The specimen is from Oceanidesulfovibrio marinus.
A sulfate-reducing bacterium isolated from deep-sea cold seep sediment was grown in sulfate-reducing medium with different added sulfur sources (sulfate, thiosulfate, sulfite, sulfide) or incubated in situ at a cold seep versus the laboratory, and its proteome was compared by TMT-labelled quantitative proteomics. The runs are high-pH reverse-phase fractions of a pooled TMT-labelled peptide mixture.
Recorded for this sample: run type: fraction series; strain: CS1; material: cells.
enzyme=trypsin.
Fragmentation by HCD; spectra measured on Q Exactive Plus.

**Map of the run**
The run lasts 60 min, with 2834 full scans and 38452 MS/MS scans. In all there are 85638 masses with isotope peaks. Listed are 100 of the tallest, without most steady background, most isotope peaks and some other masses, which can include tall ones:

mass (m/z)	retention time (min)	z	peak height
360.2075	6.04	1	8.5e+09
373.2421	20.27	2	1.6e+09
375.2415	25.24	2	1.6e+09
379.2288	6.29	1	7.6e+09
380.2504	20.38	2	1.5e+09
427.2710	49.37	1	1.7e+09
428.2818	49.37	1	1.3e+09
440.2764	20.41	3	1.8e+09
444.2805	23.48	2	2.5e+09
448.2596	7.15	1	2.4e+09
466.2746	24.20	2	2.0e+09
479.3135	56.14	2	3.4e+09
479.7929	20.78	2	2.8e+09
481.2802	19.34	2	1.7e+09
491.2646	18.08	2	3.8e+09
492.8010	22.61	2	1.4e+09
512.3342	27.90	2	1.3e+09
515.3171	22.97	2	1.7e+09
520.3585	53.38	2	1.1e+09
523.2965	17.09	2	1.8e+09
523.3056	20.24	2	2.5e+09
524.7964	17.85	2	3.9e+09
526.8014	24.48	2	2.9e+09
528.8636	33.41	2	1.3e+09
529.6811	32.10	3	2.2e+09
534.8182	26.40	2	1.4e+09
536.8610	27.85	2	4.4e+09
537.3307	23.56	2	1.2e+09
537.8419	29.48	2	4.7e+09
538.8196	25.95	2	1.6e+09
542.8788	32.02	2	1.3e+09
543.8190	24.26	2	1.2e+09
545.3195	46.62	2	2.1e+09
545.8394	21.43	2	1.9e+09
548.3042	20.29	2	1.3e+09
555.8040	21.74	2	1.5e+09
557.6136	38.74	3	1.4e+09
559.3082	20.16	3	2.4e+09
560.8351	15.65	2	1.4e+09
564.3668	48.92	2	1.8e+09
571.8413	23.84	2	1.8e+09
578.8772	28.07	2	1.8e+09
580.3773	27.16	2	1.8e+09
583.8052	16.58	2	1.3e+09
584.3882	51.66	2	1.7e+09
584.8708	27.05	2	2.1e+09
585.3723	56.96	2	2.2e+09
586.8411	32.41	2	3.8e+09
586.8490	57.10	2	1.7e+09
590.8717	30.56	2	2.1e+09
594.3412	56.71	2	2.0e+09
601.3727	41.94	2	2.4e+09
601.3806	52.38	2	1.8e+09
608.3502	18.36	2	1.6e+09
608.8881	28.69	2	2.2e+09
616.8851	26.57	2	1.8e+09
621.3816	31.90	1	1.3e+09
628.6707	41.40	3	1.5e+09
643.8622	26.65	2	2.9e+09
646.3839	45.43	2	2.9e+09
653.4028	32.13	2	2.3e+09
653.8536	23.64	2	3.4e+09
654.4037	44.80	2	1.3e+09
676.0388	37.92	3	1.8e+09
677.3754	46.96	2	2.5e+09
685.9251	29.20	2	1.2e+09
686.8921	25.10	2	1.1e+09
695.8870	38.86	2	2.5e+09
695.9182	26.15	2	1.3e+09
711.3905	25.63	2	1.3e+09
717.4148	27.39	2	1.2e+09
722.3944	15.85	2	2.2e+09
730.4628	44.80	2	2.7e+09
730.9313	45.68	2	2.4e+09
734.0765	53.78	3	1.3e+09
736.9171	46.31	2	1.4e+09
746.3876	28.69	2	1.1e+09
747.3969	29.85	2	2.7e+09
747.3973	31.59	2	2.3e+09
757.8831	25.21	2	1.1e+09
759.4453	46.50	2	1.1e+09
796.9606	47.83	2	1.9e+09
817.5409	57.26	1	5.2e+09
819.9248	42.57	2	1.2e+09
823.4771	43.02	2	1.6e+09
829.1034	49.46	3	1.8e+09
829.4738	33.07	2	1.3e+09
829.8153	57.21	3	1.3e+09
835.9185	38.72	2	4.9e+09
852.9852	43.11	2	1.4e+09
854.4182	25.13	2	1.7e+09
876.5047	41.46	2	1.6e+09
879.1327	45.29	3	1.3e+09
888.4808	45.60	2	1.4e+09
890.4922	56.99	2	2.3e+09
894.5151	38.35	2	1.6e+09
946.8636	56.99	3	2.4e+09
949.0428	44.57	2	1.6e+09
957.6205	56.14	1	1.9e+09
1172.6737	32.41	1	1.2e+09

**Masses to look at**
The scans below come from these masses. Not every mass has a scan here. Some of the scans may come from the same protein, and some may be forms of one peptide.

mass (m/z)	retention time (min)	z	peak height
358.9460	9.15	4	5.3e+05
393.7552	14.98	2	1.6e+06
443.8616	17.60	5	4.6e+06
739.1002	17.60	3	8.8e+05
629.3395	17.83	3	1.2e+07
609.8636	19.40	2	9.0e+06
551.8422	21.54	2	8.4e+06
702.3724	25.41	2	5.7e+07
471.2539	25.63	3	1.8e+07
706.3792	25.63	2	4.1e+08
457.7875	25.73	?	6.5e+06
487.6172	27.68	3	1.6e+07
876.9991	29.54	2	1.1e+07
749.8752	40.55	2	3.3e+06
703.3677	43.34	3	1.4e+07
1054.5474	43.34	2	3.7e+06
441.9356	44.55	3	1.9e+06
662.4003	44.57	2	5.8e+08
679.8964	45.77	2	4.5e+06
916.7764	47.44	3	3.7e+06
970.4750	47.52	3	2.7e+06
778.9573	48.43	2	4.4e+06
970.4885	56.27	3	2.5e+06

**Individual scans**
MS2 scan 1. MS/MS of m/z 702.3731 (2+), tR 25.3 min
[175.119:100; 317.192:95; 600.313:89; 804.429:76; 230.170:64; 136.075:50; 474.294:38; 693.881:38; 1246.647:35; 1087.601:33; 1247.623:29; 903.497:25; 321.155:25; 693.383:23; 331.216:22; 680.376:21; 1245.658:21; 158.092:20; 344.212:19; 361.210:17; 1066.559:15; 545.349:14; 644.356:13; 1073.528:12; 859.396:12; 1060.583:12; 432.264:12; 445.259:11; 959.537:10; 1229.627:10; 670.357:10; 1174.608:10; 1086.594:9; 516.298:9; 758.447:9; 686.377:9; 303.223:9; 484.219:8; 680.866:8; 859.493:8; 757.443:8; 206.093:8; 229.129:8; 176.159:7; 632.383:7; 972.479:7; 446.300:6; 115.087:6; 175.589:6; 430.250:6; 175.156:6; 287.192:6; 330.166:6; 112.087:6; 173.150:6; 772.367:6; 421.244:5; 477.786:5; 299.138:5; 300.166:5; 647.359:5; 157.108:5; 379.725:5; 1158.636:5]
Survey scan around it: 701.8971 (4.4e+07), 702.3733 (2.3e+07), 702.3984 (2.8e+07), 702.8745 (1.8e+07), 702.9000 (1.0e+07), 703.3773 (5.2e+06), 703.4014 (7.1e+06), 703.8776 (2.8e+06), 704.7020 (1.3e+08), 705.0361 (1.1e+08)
Putative peptide: (+229.16)-TTLSGDVYYR
Assignment confidence: confident
Source protein: Cysteine--tRNA ligase (cysS, A0ABX6NER0)
Assignments:
ion	m/z
imm. R-NH3	112.09
imm. Y	136.08
y(1)-H2O	157.11
y(1)-NH3	158.09
y(1)	175.12
tag ion	230.17
a(1)	303.22
y(2)-NH3	321.16
b(1)	331.22
b(2)	432.26
y(3)-NH3	484.22
b(3)	545.35
y(4)	600.31
b(4)	632.38
y(6)	772.37
b(6)	804.43
y(7)	859.40
b(7)	903.50
y(8)	972.48
b(8)	1066.56
y(9)	1073.53
b(9)	1229.63

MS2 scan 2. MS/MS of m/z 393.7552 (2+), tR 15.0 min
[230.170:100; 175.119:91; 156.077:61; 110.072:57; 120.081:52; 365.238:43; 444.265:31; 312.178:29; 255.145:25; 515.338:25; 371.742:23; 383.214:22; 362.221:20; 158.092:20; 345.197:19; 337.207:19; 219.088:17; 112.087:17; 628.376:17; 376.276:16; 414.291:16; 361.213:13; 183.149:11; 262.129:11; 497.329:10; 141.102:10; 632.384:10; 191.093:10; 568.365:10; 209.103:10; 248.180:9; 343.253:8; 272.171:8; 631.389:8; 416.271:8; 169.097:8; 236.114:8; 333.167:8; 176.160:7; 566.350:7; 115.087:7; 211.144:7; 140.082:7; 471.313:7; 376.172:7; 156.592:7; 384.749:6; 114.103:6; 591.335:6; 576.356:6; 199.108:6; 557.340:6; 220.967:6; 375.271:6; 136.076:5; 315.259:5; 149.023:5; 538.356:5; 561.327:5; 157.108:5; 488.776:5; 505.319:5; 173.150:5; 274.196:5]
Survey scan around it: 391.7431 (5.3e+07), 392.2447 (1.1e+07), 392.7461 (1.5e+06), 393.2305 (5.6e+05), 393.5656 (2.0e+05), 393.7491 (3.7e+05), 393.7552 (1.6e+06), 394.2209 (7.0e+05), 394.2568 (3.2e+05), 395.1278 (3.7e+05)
Putative peptide: no reliable match

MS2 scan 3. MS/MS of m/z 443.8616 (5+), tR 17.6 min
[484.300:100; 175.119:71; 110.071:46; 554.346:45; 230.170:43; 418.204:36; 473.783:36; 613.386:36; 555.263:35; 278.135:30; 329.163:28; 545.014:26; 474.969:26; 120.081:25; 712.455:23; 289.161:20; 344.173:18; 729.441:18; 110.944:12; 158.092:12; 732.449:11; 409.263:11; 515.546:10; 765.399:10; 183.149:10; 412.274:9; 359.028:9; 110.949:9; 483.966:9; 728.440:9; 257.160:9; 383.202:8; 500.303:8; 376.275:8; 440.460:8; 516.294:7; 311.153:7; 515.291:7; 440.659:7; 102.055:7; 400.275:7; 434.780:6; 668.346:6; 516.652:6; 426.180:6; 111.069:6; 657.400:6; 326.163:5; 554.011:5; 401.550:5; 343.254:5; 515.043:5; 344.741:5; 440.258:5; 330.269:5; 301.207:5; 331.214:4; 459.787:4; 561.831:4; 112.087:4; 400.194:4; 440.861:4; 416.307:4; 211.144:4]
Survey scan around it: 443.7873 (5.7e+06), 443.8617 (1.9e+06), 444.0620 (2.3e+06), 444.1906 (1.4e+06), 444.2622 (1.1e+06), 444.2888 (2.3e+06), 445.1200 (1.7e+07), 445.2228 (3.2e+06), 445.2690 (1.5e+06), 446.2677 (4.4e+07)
Putative peptide: (+229.16)-TK(+229.16)EEFK(+229.16)PIHENR
Assignment confidence: confident
Source protein: Cysteine--tRNA ligase (cysS, A0ABX6NER0)
Assignments:
ion	m/z
imm. E	102.06
imm. H	110.07
imm. R-NH3	112.09
imm. F	120.08
y(1)-NH3	158.09
y(1)	175.12
internal-PI-CO	183.15
internal-PI	211.14
tag ion	230.17
y(4) 2+	278.14
y(2)	289.16
y(5)-NH3 2+	326.16
b(1)	331.21
b(2) 2+	344.74
y(6) 2+	383.20
y(3)-H2O	400.19
b(3) 2+	409.26
y(3)	418.20
p-H2O 5+	440.26
p-NH3 5+	440.46
p-NH3 5+ isotope	440.66
p-NH3 5+ 2nd isotope	440.86
b(4) 2+	473.78
b(6) 3+	484.30
b(7) 3+	516.65
b(8) 3+	554.35
y(4)	555.26
y(7) 2+	561.83
y(5)	668.35
y(6)	765.40

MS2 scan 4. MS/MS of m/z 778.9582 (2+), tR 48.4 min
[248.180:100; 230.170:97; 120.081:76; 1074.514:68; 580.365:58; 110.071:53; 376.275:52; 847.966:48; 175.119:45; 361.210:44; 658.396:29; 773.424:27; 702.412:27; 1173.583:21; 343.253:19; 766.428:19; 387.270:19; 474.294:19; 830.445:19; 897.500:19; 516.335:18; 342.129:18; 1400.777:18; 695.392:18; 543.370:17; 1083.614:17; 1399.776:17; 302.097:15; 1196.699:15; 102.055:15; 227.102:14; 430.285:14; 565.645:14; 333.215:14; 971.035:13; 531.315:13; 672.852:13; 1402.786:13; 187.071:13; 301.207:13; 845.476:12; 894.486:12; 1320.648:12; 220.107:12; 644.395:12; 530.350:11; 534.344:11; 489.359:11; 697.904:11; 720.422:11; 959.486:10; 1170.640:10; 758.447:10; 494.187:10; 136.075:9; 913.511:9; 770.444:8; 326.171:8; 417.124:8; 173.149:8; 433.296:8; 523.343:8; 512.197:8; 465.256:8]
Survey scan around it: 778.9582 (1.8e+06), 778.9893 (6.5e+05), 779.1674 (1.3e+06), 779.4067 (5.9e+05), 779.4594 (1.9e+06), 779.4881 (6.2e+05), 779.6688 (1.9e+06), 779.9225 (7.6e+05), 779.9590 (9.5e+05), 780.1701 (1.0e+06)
Putative peptide: (+229.16)-MLGINSPVELVR
Assignment confidence: confident
Source protein: Bifunctional protein GlmU (glmU, A0ABX6NH48)
Assignments:
ion	m/z
imm. E	102.06
y(1)	175.12
tag ion	230.17
a(1)	333.22
b(1)	361.21
y(3)	387.27
b(2)	474.29
b(3)	531.32
b(4)	644.40
b(5)	758.45
p-NH3 2+	770.44
b(6)	845.48
y(8)	913.51
y(10)	1083.61
b(9)	1170.64
y(11)	1196.70

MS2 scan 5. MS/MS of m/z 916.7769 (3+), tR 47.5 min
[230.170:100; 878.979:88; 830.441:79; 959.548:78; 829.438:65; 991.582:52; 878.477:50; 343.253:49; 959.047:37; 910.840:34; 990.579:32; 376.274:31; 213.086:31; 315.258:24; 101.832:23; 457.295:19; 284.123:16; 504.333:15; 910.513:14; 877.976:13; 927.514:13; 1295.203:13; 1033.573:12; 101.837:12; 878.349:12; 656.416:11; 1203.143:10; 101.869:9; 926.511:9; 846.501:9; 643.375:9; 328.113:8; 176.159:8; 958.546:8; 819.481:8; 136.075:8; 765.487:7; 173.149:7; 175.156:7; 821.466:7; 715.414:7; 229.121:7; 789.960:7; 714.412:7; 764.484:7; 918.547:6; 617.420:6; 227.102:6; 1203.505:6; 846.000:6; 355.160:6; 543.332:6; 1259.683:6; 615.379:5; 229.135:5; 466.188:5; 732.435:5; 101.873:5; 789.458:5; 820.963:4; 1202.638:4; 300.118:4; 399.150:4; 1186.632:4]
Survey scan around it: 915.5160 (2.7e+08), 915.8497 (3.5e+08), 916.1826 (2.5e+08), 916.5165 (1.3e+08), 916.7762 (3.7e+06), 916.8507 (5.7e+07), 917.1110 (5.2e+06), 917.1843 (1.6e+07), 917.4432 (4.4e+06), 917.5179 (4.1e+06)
Putative peptide: (+229.16)-EAILYVDPDAAASPDIPEADMC(+57.02)R
Assignment confidence: fairly confident
Source protein: Glutamine-dependent NAD(+) synthetase (nadE, A0A6P1ZIT3)
Assignments:
ion	m/z
imm. Y	136.08
tag ion	230.17
y(3)	466.19
b(3)	543.33
b(4)	656.42
b(5)	819.48
y(7)	878.35
b(6)	918.55
b(7)	1033.57
y(10)	1203.51
Likely co-fragmented peptide: (+229.16)-INWADPEINK(+229.16)DPEFLQK(+229.16)/3 at m/z 915.51, with y(1) 376.27, b(2) 457.30, y(2) 504.33, y(3) 617.42, b(3) 643.38, b(4) 714.41, y(4) 764.48, b(5) 829.44, y(6) 990.58

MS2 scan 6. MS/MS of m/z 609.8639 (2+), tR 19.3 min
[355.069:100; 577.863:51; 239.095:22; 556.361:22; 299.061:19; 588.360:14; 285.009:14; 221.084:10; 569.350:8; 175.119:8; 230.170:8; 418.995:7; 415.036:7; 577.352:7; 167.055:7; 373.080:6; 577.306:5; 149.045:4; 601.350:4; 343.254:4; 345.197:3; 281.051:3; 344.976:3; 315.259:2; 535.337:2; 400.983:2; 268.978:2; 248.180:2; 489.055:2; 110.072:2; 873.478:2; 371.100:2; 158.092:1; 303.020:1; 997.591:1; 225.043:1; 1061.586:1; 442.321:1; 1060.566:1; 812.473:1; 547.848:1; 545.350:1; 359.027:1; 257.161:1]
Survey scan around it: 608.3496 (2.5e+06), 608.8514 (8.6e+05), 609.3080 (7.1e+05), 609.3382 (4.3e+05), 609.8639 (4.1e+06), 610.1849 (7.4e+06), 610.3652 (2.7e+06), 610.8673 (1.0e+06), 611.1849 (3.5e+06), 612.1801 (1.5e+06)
Putative peptide: no peptide assigned

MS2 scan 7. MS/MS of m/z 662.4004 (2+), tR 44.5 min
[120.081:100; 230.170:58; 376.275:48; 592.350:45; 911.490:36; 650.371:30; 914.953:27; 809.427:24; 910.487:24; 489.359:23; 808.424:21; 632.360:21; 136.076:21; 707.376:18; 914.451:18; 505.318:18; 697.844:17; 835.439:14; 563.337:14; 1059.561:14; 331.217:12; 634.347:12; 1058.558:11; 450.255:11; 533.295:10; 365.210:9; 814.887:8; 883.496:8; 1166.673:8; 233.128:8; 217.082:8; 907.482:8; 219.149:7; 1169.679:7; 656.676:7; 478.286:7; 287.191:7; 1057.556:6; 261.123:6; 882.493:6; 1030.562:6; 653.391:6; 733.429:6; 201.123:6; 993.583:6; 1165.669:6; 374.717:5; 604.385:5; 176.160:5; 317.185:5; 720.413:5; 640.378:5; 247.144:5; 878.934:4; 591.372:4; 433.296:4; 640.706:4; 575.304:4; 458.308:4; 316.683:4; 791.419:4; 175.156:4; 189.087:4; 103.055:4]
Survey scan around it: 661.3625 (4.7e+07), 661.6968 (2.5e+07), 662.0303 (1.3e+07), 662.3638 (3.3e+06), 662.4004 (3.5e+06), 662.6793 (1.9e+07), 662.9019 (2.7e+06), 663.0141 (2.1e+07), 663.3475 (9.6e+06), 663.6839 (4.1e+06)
Putative peptide: (+229.16)-TFLEDLK(+229.16)
Assignment confidence: confident
Source protein: Cysteine--tRNA ligase (cysS, A0ABX6NER0)
Assignments:
ion	m/z
imm. F	120.08
tag ion	230.17
b(1)	331.22
y(1)	376.28
b(2)	478.29
y(2)	489.36
b(3)	591.37
y(3)	604.39
p-H2O 2+	653.39
b(4)	720.41
y(4)	733.43
b(5)	835.44
y(6)	993.58

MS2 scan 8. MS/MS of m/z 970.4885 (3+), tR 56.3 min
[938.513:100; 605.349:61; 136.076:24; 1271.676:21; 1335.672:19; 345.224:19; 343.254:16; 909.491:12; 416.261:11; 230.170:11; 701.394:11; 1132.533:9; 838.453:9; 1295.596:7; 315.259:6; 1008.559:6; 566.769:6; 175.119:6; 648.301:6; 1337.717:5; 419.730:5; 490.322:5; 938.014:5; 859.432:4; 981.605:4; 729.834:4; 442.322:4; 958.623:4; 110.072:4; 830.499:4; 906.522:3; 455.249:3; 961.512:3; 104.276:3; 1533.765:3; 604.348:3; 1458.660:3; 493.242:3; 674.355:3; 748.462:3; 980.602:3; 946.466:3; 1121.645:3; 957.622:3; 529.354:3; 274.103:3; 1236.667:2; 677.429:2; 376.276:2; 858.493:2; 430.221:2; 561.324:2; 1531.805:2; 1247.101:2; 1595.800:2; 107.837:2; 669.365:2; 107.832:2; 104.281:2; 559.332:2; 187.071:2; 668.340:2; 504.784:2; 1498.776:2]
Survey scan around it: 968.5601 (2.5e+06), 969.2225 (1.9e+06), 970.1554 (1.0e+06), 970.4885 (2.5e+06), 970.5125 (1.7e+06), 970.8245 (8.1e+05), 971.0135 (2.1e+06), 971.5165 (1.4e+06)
Putative peptide: (+229.16)-LTDDNASGEYYITDLVAHGLDAGLR via the M+1 peak
Assignment confidence: confident
Source protein: Bifunctional protein GlmU (glmU, A0ABX6NH48)
Assignments:
ion	m/z
imm. H	110.07
imm. Y	136.08
y(1)	175.12
tag ion	230.17
internal-SGE	274.10
a(1)	315.26
b(1)	343.25
y(3)	345.22
y(4)	416.26
y(8) 2+	419.73
y(9) 2+	455.25
y(10) 2+	504.78
b(3)	559.33
y(11) 2+	561.32
y(13) 2+	669.37
b(4)	674.36
y(7)	701.39
y(8)	838.45
b(6)	859.43
y(9)	909.49
b(7)	946.47
y(10)	1008.56
y(11)	1121.65
b(9)	1132.53
y(12)	1236.67
b(21) 2+	1247.10
b(10)	1295.60
y(13)	1337.72
b(11)	1458.66

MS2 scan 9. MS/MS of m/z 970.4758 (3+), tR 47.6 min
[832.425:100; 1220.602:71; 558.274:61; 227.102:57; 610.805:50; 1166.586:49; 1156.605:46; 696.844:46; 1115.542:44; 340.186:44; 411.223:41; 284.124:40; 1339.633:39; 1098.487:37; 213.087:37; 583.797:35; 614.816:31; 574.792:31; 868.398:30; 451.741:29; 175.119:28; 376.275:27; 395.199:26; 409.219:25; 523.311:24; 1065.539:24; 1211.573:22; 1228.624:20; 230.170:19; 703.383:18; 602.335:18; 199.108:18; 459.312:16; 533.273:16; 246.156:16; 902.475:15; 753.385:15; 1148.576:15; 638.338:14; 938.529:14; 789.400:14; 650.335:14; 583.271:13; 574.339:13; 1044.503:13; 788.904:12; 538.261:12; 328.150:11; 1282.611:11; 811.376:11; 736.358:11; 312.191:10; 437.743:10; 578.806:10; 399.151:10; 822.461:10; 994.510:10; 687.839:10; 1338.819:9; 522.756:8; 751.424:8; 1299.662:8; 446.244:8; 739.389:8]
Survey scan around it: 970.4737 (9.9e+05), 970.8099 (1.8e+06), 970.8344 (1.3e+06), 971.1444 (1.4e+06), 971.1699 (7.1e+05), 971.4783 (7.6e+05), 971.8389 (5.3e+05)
Putative peptide: (+229.16)-VESSAEPDAIADGVGALETGC(+57.02)LEYAR
Assignment confidence: confident
Source protein: Peptidase M48 Ste24p (E8L03_19925, A0ABX6NK60)
Assignments:
ion	m/z
y(1)	175.12
tag ion	230.17
y(2)	246.16
internal-PDA	284.12
y(3)	409.22
y(4)	538.26
internal-PDAIAD	583.27
b(5)	703.38
y(6)	811.38
b(6)	832.43
y(7)	868.40
b(8)	1044.50
y(9)	1098.49
b(9)	1115.54
y(10)	1211.57
b(10)	1228.62
y(11)	1282.61
b(11)	1299.66
y(12)	1339.63

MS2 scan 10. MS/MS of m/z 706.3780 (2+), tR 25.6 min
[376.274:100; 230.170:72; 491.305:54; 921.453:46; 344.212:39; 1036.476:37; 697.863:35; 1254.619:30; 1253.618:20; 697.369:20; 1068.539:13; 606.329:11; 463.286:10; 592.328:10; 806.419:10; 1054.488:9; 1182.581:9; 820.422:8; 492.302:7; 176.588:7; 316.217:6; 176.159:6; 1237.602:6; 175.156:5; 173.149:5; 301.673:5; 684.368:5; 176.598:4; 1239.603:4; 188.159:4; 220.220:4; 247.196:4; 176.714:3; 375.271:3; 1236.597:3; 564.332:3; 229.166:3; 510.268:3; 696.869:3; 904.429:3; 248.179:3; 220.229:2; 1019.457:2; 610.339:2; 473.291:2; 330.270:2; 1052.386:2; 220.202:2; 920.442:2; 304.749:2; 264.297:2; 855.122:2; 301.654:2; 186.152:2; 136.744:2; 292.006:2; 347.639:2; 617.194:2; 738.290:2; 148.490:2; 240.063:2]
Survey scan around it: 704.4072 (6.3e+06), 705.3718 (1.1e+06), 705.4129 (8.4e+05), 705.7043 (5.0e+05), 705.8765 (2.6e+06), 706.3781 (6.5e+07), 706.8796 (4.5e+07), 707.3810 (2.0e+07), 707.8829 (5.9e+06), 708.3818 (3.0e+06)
Putative peptide: (+229.16)-NFTDVDDK(+229.16)
Assignment confidence: confident
Source protein: Cysteine--tRNA ligase (cysS, A0ABX6NER0)
Assignments:
ion	m/z
tag ion	230.17
a(1)	316.22
b(1)	344.21
y(1)	376.27
a(2)	463.29
y(2)-H2O	473.29
y(2)	491.31
a(3)	564.33
b(3)	592.33
y(3)	606.33
p-H2O 2+	697.37
p-NH3 2+	697.86
b(5)	806.42
y(5)	820.42
b(6)-NH3	904.43
b(6)	921.45
b(7)-NH3	1019.46
b(7)	1036.48
y(7)	1068.54

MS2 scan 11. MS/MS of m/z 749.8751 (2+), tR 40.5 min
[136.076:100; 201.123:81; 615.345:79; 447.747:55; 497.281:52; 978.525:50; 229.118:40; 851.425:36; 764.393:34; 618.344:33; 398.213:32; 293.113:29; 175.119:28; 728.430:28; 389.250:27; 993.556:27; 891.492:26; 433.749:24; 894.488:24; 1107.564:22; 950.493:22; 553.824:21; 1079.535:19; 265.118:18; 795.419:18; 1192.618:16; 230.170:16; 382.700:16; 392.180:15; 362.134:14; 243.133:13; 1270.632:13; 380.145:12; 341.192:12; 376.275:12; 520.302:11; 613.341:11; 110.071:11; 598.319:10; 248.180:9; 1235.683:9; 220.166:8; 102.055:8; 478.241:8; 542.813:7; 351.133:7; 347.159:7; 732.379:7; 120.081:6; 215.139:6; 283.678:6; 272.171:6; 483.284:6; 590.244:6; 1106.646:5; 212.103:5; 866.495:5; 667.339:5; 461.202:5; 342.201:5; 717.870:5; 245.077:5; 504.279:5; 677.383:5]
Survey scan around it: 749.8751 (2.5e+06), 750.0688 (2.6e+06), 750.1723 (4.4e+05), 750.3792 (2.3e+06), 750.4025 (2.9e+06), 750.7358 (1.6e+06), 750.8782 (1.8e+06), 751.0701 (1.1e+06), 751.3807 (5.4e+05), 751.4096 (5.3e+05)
Putative peptide: DIYESYLPETLR
Assignment confidence: confident
Source protein: Cysteine--tRNA ligase (cysS, A0ABX6NER0)
Assignments:
ion	m/z
imm. E	102.06
imm. Y	136.08
y(1)	175.12
a(2)	201.12
internal-TL	215.14
b(2)	229.12
internal-YE-CO	265.12
internal-YE	293.11
internal-YES-H2O	362.13
internal-YES	380.15
y(3)	389.25
b(3)	392.18
b(5)-H2O	590.24
y(5)-NH3	598.32
y(5)	615.35
y(6)	728.43
y(7)	891.49
y(8)	978.53
y(9)	1107.56
y(10)	1270.63

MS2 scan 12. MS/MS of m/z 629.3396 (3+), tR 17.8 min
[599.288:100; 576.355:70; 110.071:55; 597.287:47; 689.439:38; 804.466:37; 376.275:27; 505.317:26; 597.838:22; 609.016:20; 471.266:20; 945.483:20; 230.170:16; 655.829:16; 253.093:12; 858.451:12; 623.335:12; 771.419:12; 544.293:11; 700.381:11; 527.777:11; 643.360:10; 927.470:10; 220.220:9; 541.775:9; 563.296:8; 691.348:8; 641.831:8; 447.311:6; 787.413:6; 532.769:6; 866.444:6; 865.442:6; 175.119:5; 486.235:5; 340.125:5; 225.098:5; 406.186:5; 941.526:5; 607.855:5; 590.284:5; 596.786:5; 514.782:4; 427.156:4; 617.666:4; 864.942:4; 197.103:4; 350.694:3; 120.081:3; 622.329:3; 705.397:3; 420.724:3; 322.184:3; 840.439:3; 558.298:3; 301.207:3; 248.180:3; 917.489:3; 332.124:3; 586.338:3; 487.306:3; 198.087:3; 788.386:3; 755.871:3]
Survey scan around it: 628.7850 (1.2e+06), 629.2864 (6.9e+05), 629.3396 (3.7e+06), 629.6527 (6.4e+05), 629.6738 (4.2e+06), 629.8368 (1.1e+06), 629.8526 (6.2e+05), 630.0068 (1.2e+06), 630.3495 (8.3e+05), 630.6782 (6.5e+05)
Putative peptide: (+229.16)-ANEVGASSHDIAEK(+229.16)
Assignment confidence: confident
Source protein: Cysteine--tRNA ligase (cysS, A0ABX6NER0)
Assignments:
ion	m/z
imm. H	110.07
internal-SH-CO	197.10
internal-SH	225.10
tag ion	230.17
internal-HD	253.09
b(1)	301.21
internal-SHD	340.13
y(1)	376.28
internal-SSHD	427.16
y(6) 2+	471.27
y(2)-H2O	487.31
y(2)	505.32
y(7) 2+	514.78
b(9)-H2O 2+	532.77
b(9) 2+	541.78
b(3)	544.29
y(8) 2+	558.30
y(3)	576.36
b(10)-H2O 2+	590.28
b(10) 2+	599.29
y(10) 2+	622.33
p-H2O 3+	623.34
b(4)	643.36
b(11) 2+	655.83
y(4)	689.44
b(12) 2+	691.35
b(5)	700.38
b(13) 2+	755.87
b(6)	771.42
y(5)	804.47
b(7)-H2O	840.44
b(7)	858.45
a(8)	917.49
b(8)-H2O	927.47
y(6)	941.53
b(8)	945.48

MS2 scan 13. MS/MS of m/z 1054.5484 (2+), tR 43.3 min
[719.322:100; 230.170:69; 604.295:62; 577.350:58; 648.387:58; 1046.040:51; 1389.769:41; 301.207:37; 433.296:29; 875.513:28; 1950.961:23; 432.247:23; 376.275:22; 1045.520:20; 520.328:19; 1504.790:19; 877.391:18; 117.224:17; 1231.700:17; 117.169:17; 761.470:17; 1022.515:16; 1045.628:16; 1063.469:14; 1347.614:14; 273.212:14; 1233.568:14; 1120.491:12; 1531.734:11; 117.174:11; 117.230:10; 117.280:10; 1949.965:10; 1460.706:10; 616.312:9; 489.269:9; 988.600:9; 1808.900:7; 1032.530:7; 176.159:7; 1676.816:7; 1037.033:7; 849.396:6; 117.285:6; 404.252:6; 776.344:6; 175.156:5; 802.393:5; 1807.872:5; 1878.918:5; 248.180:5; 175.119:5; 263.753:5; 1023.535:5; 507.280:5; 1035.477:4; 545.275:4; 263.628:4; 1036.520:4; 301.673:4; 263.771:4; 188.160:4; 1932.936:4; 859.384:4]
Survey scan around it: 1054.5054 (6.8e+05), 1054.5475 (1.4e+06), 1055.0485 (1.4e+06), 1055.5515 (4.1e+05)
Putative peptide: (+229.16)-AMGDDGTWGLNIAGSGK(+229.16)
Assignment confidence: confident
Source protein: Prepilin-type N-terminal cleavage/methylation domain-containing protein (DQK91_00620, A0A6P1ZL10)
Assignments:
ion	m/z
tag ion	230.17
a(1)	273.21
b(1)	301.21
y(1)	376.28
a(2)	404.25
b(2)	432.25
y(2)	433.30
b(3)	489.27
y(3)	520.33
y(4)	577.35
b(4)	604.30
y(5)	648.39
b(5)	719.32
y(6)	761.47
b(6)	776.34
a(7)	849.40
b(7)-H2O	859.38
y(7)	875.51
b(7)	877.39
y(8)	988.60
a(8)	1035.48
p-NH3 2+	1046.04
b(8)	1063.47
b(9)	1120.49
y(10)	1231.70
b(10)	1233.57
b(11)	1347.61
y(12)	1389.77
b(12)	1460.71
y(13)	1504.79
b(13)	1531.73
y(16)	1807.87

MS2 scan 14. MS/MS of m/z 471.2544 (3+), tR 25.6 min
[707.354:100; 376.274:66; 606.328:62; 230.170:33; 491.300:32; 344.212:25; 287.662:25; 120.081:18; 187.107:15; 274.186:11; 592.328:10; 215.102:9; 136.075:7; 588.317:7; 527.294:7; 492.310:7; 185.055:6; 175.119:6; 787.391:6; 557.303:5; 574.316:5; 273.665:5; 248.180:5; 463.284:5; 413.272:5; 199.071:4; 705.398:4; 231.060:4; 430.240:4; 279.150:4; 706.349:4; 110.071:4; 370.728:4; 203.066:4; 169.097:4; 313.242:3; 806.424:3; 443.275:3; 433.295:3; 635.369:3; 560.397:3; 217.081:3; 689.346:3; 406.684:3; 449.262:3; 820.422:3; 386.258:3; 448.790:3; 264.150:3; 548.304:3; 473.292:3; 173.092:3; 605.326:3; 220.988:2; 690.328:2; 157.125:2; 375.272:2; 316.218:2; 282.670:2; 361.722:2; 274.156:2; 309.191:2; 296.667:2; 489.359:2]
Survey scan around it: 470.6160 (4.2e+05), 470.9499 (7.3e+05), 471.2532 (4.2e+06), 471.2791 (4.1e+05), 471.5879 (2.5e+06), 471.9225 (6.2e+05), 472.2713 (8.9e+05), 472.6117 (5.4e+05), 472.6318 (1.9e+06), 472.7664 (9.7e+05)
Same neutral mass as scan 10, at another charge and at about the same time. Shared peaks include that scan's b(1), b(3), b(5), y(1), y(2), y(3) and y(5).
Putative peptide: (+229.16)-NFTDVDDK(+229.16)
Assignment confidence: confident
Source protein: Cysteine--tRNA ligase (cysS, A0ABX6NER0)
Assignments:
ion	m/z
imm. F	120.08
internal-DV-CO	187.11
internal-TD-H2O	199.07
internal-DD-CO	203.07
internal-DV	215.10
internal-TD	217.08
tag ion	230.17
internal-DD	231.06
a(1)	316.22
b(1)	344.21
y(1)	376.27
a(2)	463.28
y(2)-H2O	473.29
y(2)	491.30
b(3)-H2O	574.32
y(3)-H2O	588.32
b(3)	592.33
y(3)	606.33
b(4)-H2O	689.35
b(4)-NH3	690.33
y(4)	705.40
b(4)	707.35
b(5)	806.42
y(5)	820.42

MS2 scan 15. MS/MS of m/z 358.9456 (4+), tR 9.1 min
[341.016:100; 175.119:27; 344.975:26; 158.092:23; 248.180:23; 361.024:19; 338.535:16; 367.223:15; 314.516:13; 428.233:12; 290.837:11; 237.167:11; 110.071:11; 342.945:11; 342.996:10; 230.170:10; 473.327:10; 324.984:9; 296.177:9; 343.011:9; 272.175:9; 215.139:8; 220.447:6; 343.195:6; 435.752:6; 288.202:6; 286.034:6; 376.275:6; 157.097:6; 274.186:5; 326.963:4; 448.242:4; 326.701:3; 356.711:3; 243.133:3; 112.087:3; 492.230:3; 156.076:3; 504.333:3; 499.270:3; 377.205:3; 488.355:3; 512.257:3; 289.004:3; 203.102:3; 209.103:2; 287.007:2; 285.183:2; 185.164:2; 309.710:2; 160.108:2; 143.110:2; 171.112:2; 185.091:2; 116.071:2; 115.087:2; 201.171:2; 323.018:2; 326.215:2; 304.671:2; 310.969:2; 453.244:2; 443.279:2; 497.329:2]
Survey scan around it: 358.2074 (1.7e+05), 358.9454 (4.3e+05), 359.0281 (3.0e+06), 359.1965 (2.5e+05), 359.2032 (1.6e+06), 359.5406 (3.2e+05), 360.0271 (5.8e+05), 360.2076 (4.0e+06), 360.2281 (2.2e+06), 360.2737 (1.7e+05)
Putative peptide: unidentified

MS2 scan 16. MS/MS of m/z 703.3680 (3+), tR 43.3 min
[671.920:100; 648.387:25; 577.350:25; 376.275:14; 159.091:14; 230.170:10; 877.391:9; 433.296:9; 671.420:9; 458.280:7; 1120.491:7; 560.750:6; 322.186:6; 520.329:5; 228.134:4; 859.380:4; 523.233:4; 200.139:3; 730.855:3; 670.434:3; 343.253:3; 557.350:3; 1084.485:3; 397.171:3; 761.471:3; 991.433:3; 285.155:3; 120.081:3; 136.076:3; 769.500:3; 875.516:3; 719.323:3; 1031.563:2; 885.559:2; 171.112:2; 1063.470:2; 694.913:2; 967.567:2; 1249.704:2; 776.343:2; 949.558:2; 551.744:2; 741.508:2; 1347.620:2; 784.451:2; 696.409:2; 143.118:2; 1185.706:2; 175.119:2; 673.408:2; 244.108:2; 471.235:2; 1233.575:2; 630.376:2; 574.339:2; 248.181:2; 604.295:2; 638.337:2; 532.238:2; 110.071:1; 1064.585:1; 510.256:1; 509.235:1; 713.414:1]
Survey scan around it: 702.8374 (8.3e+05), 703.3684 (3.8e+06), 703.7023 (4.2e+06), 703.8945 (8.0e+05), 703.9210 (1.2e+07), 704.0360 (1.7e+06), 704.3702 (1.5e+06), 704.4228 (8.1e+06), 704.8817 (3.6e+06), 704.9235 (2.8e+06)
Same neutral mass as scan 13, in a different charge state and at about the same time. The peaks in common include that scan's b(11), y(1), y(2), y(3), y(4), y(5), y(6) and y(7).
Putative peptide: (+229.16)-AMGDDGTWGLNIAGSGK(+229.16)
Assignment confidence: confident
Source protein: Prepilin-type N-terminal cleavage/methylation domain-containing protein (DQK91_00620, A0A6P1ZL10)
Assignments:
ion	m/z
imm. W	159.09
tag ion	230.17
internal-GLN	285.16
y(1)	376.28
y(2)	433.30
internal-WGLN	471.24
y(3)	520.33
y(4)	577.35
b(4)	604.30
y(5)-H2O	630.38
y(5)	648.39
b(5)	719.32
y(6)	761.47
b(6)	776.34
b(7)-H2O	859.38
y(7)	875.52
b(7)	877.39
b(8)	1063.47
b(9)	1120.49
b(10)	1233.58
b(11)	1347.62
Likely co-fragmented peptide: (+229.16)-LDVLVM(+15.99)DK(+229.16)/2 at m/z 703.92, with b(2) 458.28, b(3) 557.35, y(3) 638.34, b(4) 670.43, b(5) 769.50, y(6) 949.56, b(7) 1031.56, y(7) 1064.59

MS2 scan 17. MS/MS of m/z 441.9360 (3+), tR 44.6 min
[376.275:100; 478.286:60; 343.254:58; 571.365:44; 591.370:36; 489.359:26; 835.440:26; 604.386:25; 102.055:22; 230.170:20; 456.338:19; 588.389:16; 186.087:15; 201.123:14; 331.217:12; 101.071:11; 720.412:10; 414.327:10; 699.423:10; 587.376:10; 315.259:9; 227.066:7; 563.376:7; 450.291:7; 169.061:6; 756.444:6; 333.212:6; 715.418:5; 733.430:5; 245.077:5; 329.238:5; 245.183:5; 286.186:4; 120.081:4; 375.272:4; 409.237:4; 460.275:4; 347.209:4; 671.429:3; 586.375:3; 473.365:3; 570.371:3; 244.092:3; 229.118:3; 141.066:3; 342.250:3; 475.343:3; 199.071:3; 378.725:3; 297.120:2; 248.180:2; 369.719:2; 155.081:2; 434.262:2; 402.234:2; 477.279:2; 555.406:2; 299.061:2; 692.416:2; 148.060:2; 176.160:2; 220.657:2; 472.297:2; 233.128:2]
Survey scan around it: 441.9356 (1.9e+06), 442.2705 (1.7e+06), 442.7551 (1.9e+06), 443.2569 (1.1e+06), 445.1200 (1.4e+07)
The same neutral mass as scan 7, in a different charge state and at about the same time. The peaks in common include scan 7's b(2), b(3), b(4), b(5), y(1), y(2), y(3) and y(4).
Putative peptide: (+229.16)-TFLEDLK(+229.16)
Assignment confidence: confident
Source protein: Cysteine--tRNA ligase (cysS, A0ABX6NER0)
Assignments:
ion	m/z
imm. E	102.06
imm. F	120.08
internal-DL-CO	201.12
internal-ED-H2O	227.07
internal-DL	229.12
tag ion	230.17
internal-ED	245.08
y(2) 2+	245.18
b(1)	331.22
y(1)	376.28
a(2)	450.29
b(2)-H2O	460.28
b(2)	478.29
y(2)	489.36
a(3)	563.38
y(3)-H2O	586.38
b(3)	591.37
y(3)	604.39
a(4)	692.42
y(4)-H2O	715.42
b(4)	720.41
y(4)	733.43
b(5)	835.44

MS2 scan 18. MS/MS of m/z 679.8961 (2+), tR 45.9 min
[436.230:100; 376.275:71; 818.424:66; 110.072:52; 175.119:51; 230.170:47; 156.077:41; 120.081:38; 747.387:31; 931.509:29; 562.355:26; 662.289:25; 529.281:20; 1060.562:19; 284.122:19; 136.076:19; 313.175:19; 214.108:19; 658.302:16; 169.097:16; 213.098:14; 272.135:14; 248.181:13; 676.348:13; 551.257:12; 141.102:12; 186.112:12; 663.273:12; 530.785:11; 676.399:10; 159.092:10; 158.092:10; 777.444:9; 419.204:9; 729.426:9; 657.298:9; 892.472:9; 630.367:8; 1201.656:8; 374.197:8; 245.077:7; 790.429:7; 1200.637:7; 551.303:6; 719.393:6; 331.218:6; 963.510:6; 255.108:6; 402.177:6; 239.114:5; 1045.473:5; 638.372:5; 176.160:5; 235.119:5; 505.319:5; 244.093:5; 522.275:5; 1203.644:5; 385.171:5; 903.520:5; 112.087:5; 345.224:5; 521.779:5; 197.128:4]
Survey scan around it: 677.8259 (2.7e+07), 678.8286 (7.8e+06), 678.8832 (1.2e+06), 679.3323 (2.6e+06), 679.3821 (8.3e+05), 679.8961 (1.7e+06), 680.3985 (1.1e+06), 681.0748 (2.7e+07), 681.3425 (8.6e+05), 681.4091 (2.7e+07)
Putative peptide: (+229.16)-TLADLAAEVAR
Assignment confidence: tentative
Source protein: SDR family oxidoreductase (E8L03_11170, A0ABX6NFR1), if the peptide is right
Assignments:
ion	m/z
imm. R-NH3	112.09
y(1)-NH3	158.09
y(1)	175.12
tag ion	230.17
b(1)	331.22
y(3)	345.22
b(4)	630.37
y(7)	729.43

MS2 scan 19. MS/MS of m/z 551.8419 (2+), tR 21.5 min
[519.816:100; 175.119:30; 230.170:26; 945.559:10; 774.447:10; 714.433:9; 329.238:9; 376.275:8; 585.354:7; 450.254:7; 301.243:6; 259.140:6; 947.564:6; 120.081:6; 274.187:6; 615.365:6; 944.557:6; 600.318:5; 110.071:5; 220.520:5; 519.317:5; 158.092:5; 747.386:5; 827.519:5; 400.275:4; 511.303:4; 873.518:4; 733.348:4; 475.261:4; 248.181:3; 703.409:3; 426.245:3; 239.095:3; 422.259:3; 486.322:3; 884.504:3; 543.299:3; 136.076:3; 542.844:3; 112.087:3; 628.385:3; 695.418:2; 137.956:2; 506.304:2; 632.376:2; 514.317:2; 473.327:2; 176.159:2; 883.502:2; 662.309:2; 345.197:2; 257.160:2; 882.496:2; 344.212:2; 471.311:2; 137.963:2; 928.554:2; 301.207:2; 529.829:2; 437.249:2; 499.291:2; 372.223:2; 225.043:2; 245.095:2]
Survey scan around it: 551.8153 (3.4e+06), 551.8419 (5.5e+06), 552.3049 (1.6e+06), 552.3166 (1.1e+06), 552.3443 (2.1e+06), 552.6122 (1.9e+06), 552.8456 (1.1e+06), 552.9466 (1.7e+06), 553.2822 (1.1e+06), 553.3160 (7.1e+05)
Putative peptide: (+229.16)-VAAGSVITR
Assignment confidence: confident
Source protein: Bifunctional protein GlmU (glmU, A0ABX6NH48)
Assignments:
ion	m/z
imm. R-NH3	112.09
y(1)-NH3	158.09
y(1)	175.12
tag ion	230.17
y(2)-NH3	259.14
a(1)	301.24
b(1)	329.24
y(3)-NH3	372.22
b(2)	400.28
b(3)	471.31
b(5)	615.37
y(6)	632.38
y(7)	703.41
b(6)	714.43
y(8)	774.45
b(7)	827.52

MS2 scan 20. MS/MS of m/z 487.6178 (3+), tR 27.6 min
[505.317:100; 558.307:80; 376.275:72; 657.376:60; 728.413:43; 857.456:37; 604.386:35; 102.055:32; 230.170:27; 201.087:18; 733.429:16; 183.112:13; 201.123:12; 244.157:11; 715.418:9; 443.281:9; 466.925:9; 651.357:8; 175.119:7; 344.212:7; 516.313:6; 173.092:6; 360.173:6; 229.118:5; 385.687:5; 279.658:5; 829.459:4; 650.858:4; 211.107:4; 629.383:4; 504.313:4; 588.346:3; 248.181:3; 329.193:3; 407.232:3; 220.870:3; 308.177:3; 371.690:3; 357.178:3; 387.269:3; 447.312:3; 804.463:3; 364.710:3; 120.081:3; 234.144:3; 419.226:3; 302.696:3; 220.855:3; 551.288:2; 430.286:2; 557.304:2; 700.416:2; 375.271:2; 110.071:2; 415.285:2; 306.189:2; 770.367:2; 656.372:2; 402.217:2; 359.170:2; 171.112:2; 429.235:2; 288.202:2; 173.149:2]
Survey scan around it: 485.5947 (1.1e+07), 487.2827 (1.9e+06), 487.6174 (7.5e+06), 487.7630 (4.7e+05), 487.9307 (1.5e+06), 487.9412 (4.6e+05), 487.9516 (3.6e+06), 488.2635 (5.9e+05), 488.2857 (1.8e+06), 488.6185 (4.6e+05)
Putative peptide: (+229.16)-NVDVAEVEK(+229.16)
Assignment confidence: confident
Source protein: Cysteine--tRNA ligase (cysS, A0ABX6NER0)
Assignments:
ion	m/z
imm. E	102.06
internal-VA	171.11
internal-AE-CO	173.09
internal-AE	201.09
internal-EV-CO	201.12
internal-EV-H2O	211.11
internal-EV	229.12
tag ion	230.17
y(2)-H2O 2+	244.16
y(3) 2+	302.70
b(1)	344.21
y(1)	376.28
a(2)	415.29
b(2)	443.28
y(2)	505.32
b(3)	558.31
y(3)	604.39
a(4)	629.38
b(4)	657.38
a(5)	700.42
y(4)-H2O	715.42
b(5)	728.41
y(4)	733.43
y(5)	804.46
a(6)	829.46
b(6)	857.46

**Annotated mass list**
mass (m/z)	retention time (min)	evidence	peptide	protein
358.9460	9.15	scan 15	unknown	-
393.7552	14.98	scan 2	unknown	-
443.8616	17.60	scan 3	(+229.16)-TK(+229.16)EEFK(+229.16)PIHENR	cysS
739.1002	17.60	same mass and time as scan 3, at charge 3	(+229.16)-TK(+229.16)EEFK(+229.16)PIHENR	cysS
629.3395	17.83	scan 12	(+229.16)-ANEVGASSHDIAEK(+229.16)	cysS
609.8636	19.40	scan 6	unknown	-
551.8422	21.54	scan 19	(+229.16)-VAAGSVITR	glmU
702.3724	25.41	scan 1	(+229.16)-TTLSGDVYYR	cysS
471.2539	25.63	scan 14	(+229.16)-NFTDVDDK(+229.16)	cysS
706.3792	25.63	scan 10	(+229.16)-NFTDVDDK(+229.16)	cysS
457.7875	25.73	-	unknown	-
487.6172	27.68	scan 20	(+229.16)-NVDVAEVEK(+229.16)	cysS
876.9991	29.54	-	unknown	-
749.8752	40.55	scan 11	DIYESYLPETLR	cysS
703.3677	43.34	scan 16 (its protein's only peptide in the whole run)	(+229.16)-AMGDDGTWGLNIAGSGK(+229.16)	Prepilin-type N-terminal cleavage/methylation domain-containing protein (A0A6P1ZL10) (rests on one peptide)
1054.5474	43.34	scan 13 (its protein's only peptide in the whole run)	(+229.16)-AMGDDGTWGLNIAGSGK(+229.16)	Prepilin-type N-terminal cleavage/methylation domain-containing protein (A0A6P1ZL10) (rests on one peptide)
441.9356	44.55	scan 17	(+229.16)-TFLEDLK(+229.16)	cysS
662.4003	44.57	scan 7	(+229.16)-TFLEDLK(+229.16)	cysS
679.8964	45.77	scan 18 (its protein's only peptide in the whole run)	(+229.16)-TLADLAAEVAR (uncertain)	SDR family oxidoreductase (A0ABX6NFR1), if the peptide is right (rests on one peptide)
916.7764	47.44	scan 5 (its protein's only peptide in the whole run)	(+229.16)-EAILYVDPDAAASPDIPEADMC(+57.02)R	nadE (rests on one peptide)
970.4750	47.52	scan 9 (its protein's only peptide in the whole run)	(+229.16)-VESSAEPDAIADGVGALETGC(+57.02)LEYAR	Peptidase M48 Ste24p (A0ABX6NK60) (rests on one peptide)
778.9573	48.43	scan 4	(+229.16)-MLGINSPVELVR	glmU
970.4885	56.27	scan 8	(+229.16)-LTDDNASGEYYITDLVAHGLDAGLR via the M+1 peak	glmU

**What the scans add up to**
- Scans 1, 3, 7, 10, 11, 12, 14, 17 and 20: 7 peptides of Cysteine--tRNA ligase (cysS, A0ABX6NER0). These scans cover residues 10-21, 65-72, 77-90, 135-144, 278-289, 420-426 and 434-442 of its 485 residues.
- Scans 4, 8 and 19: 3 peptides of Bifunctional protein GlmU (glmU, A0ABX6NH48). These scans cover residues 200-224, 244-255 and 442-450 of its 479 residues.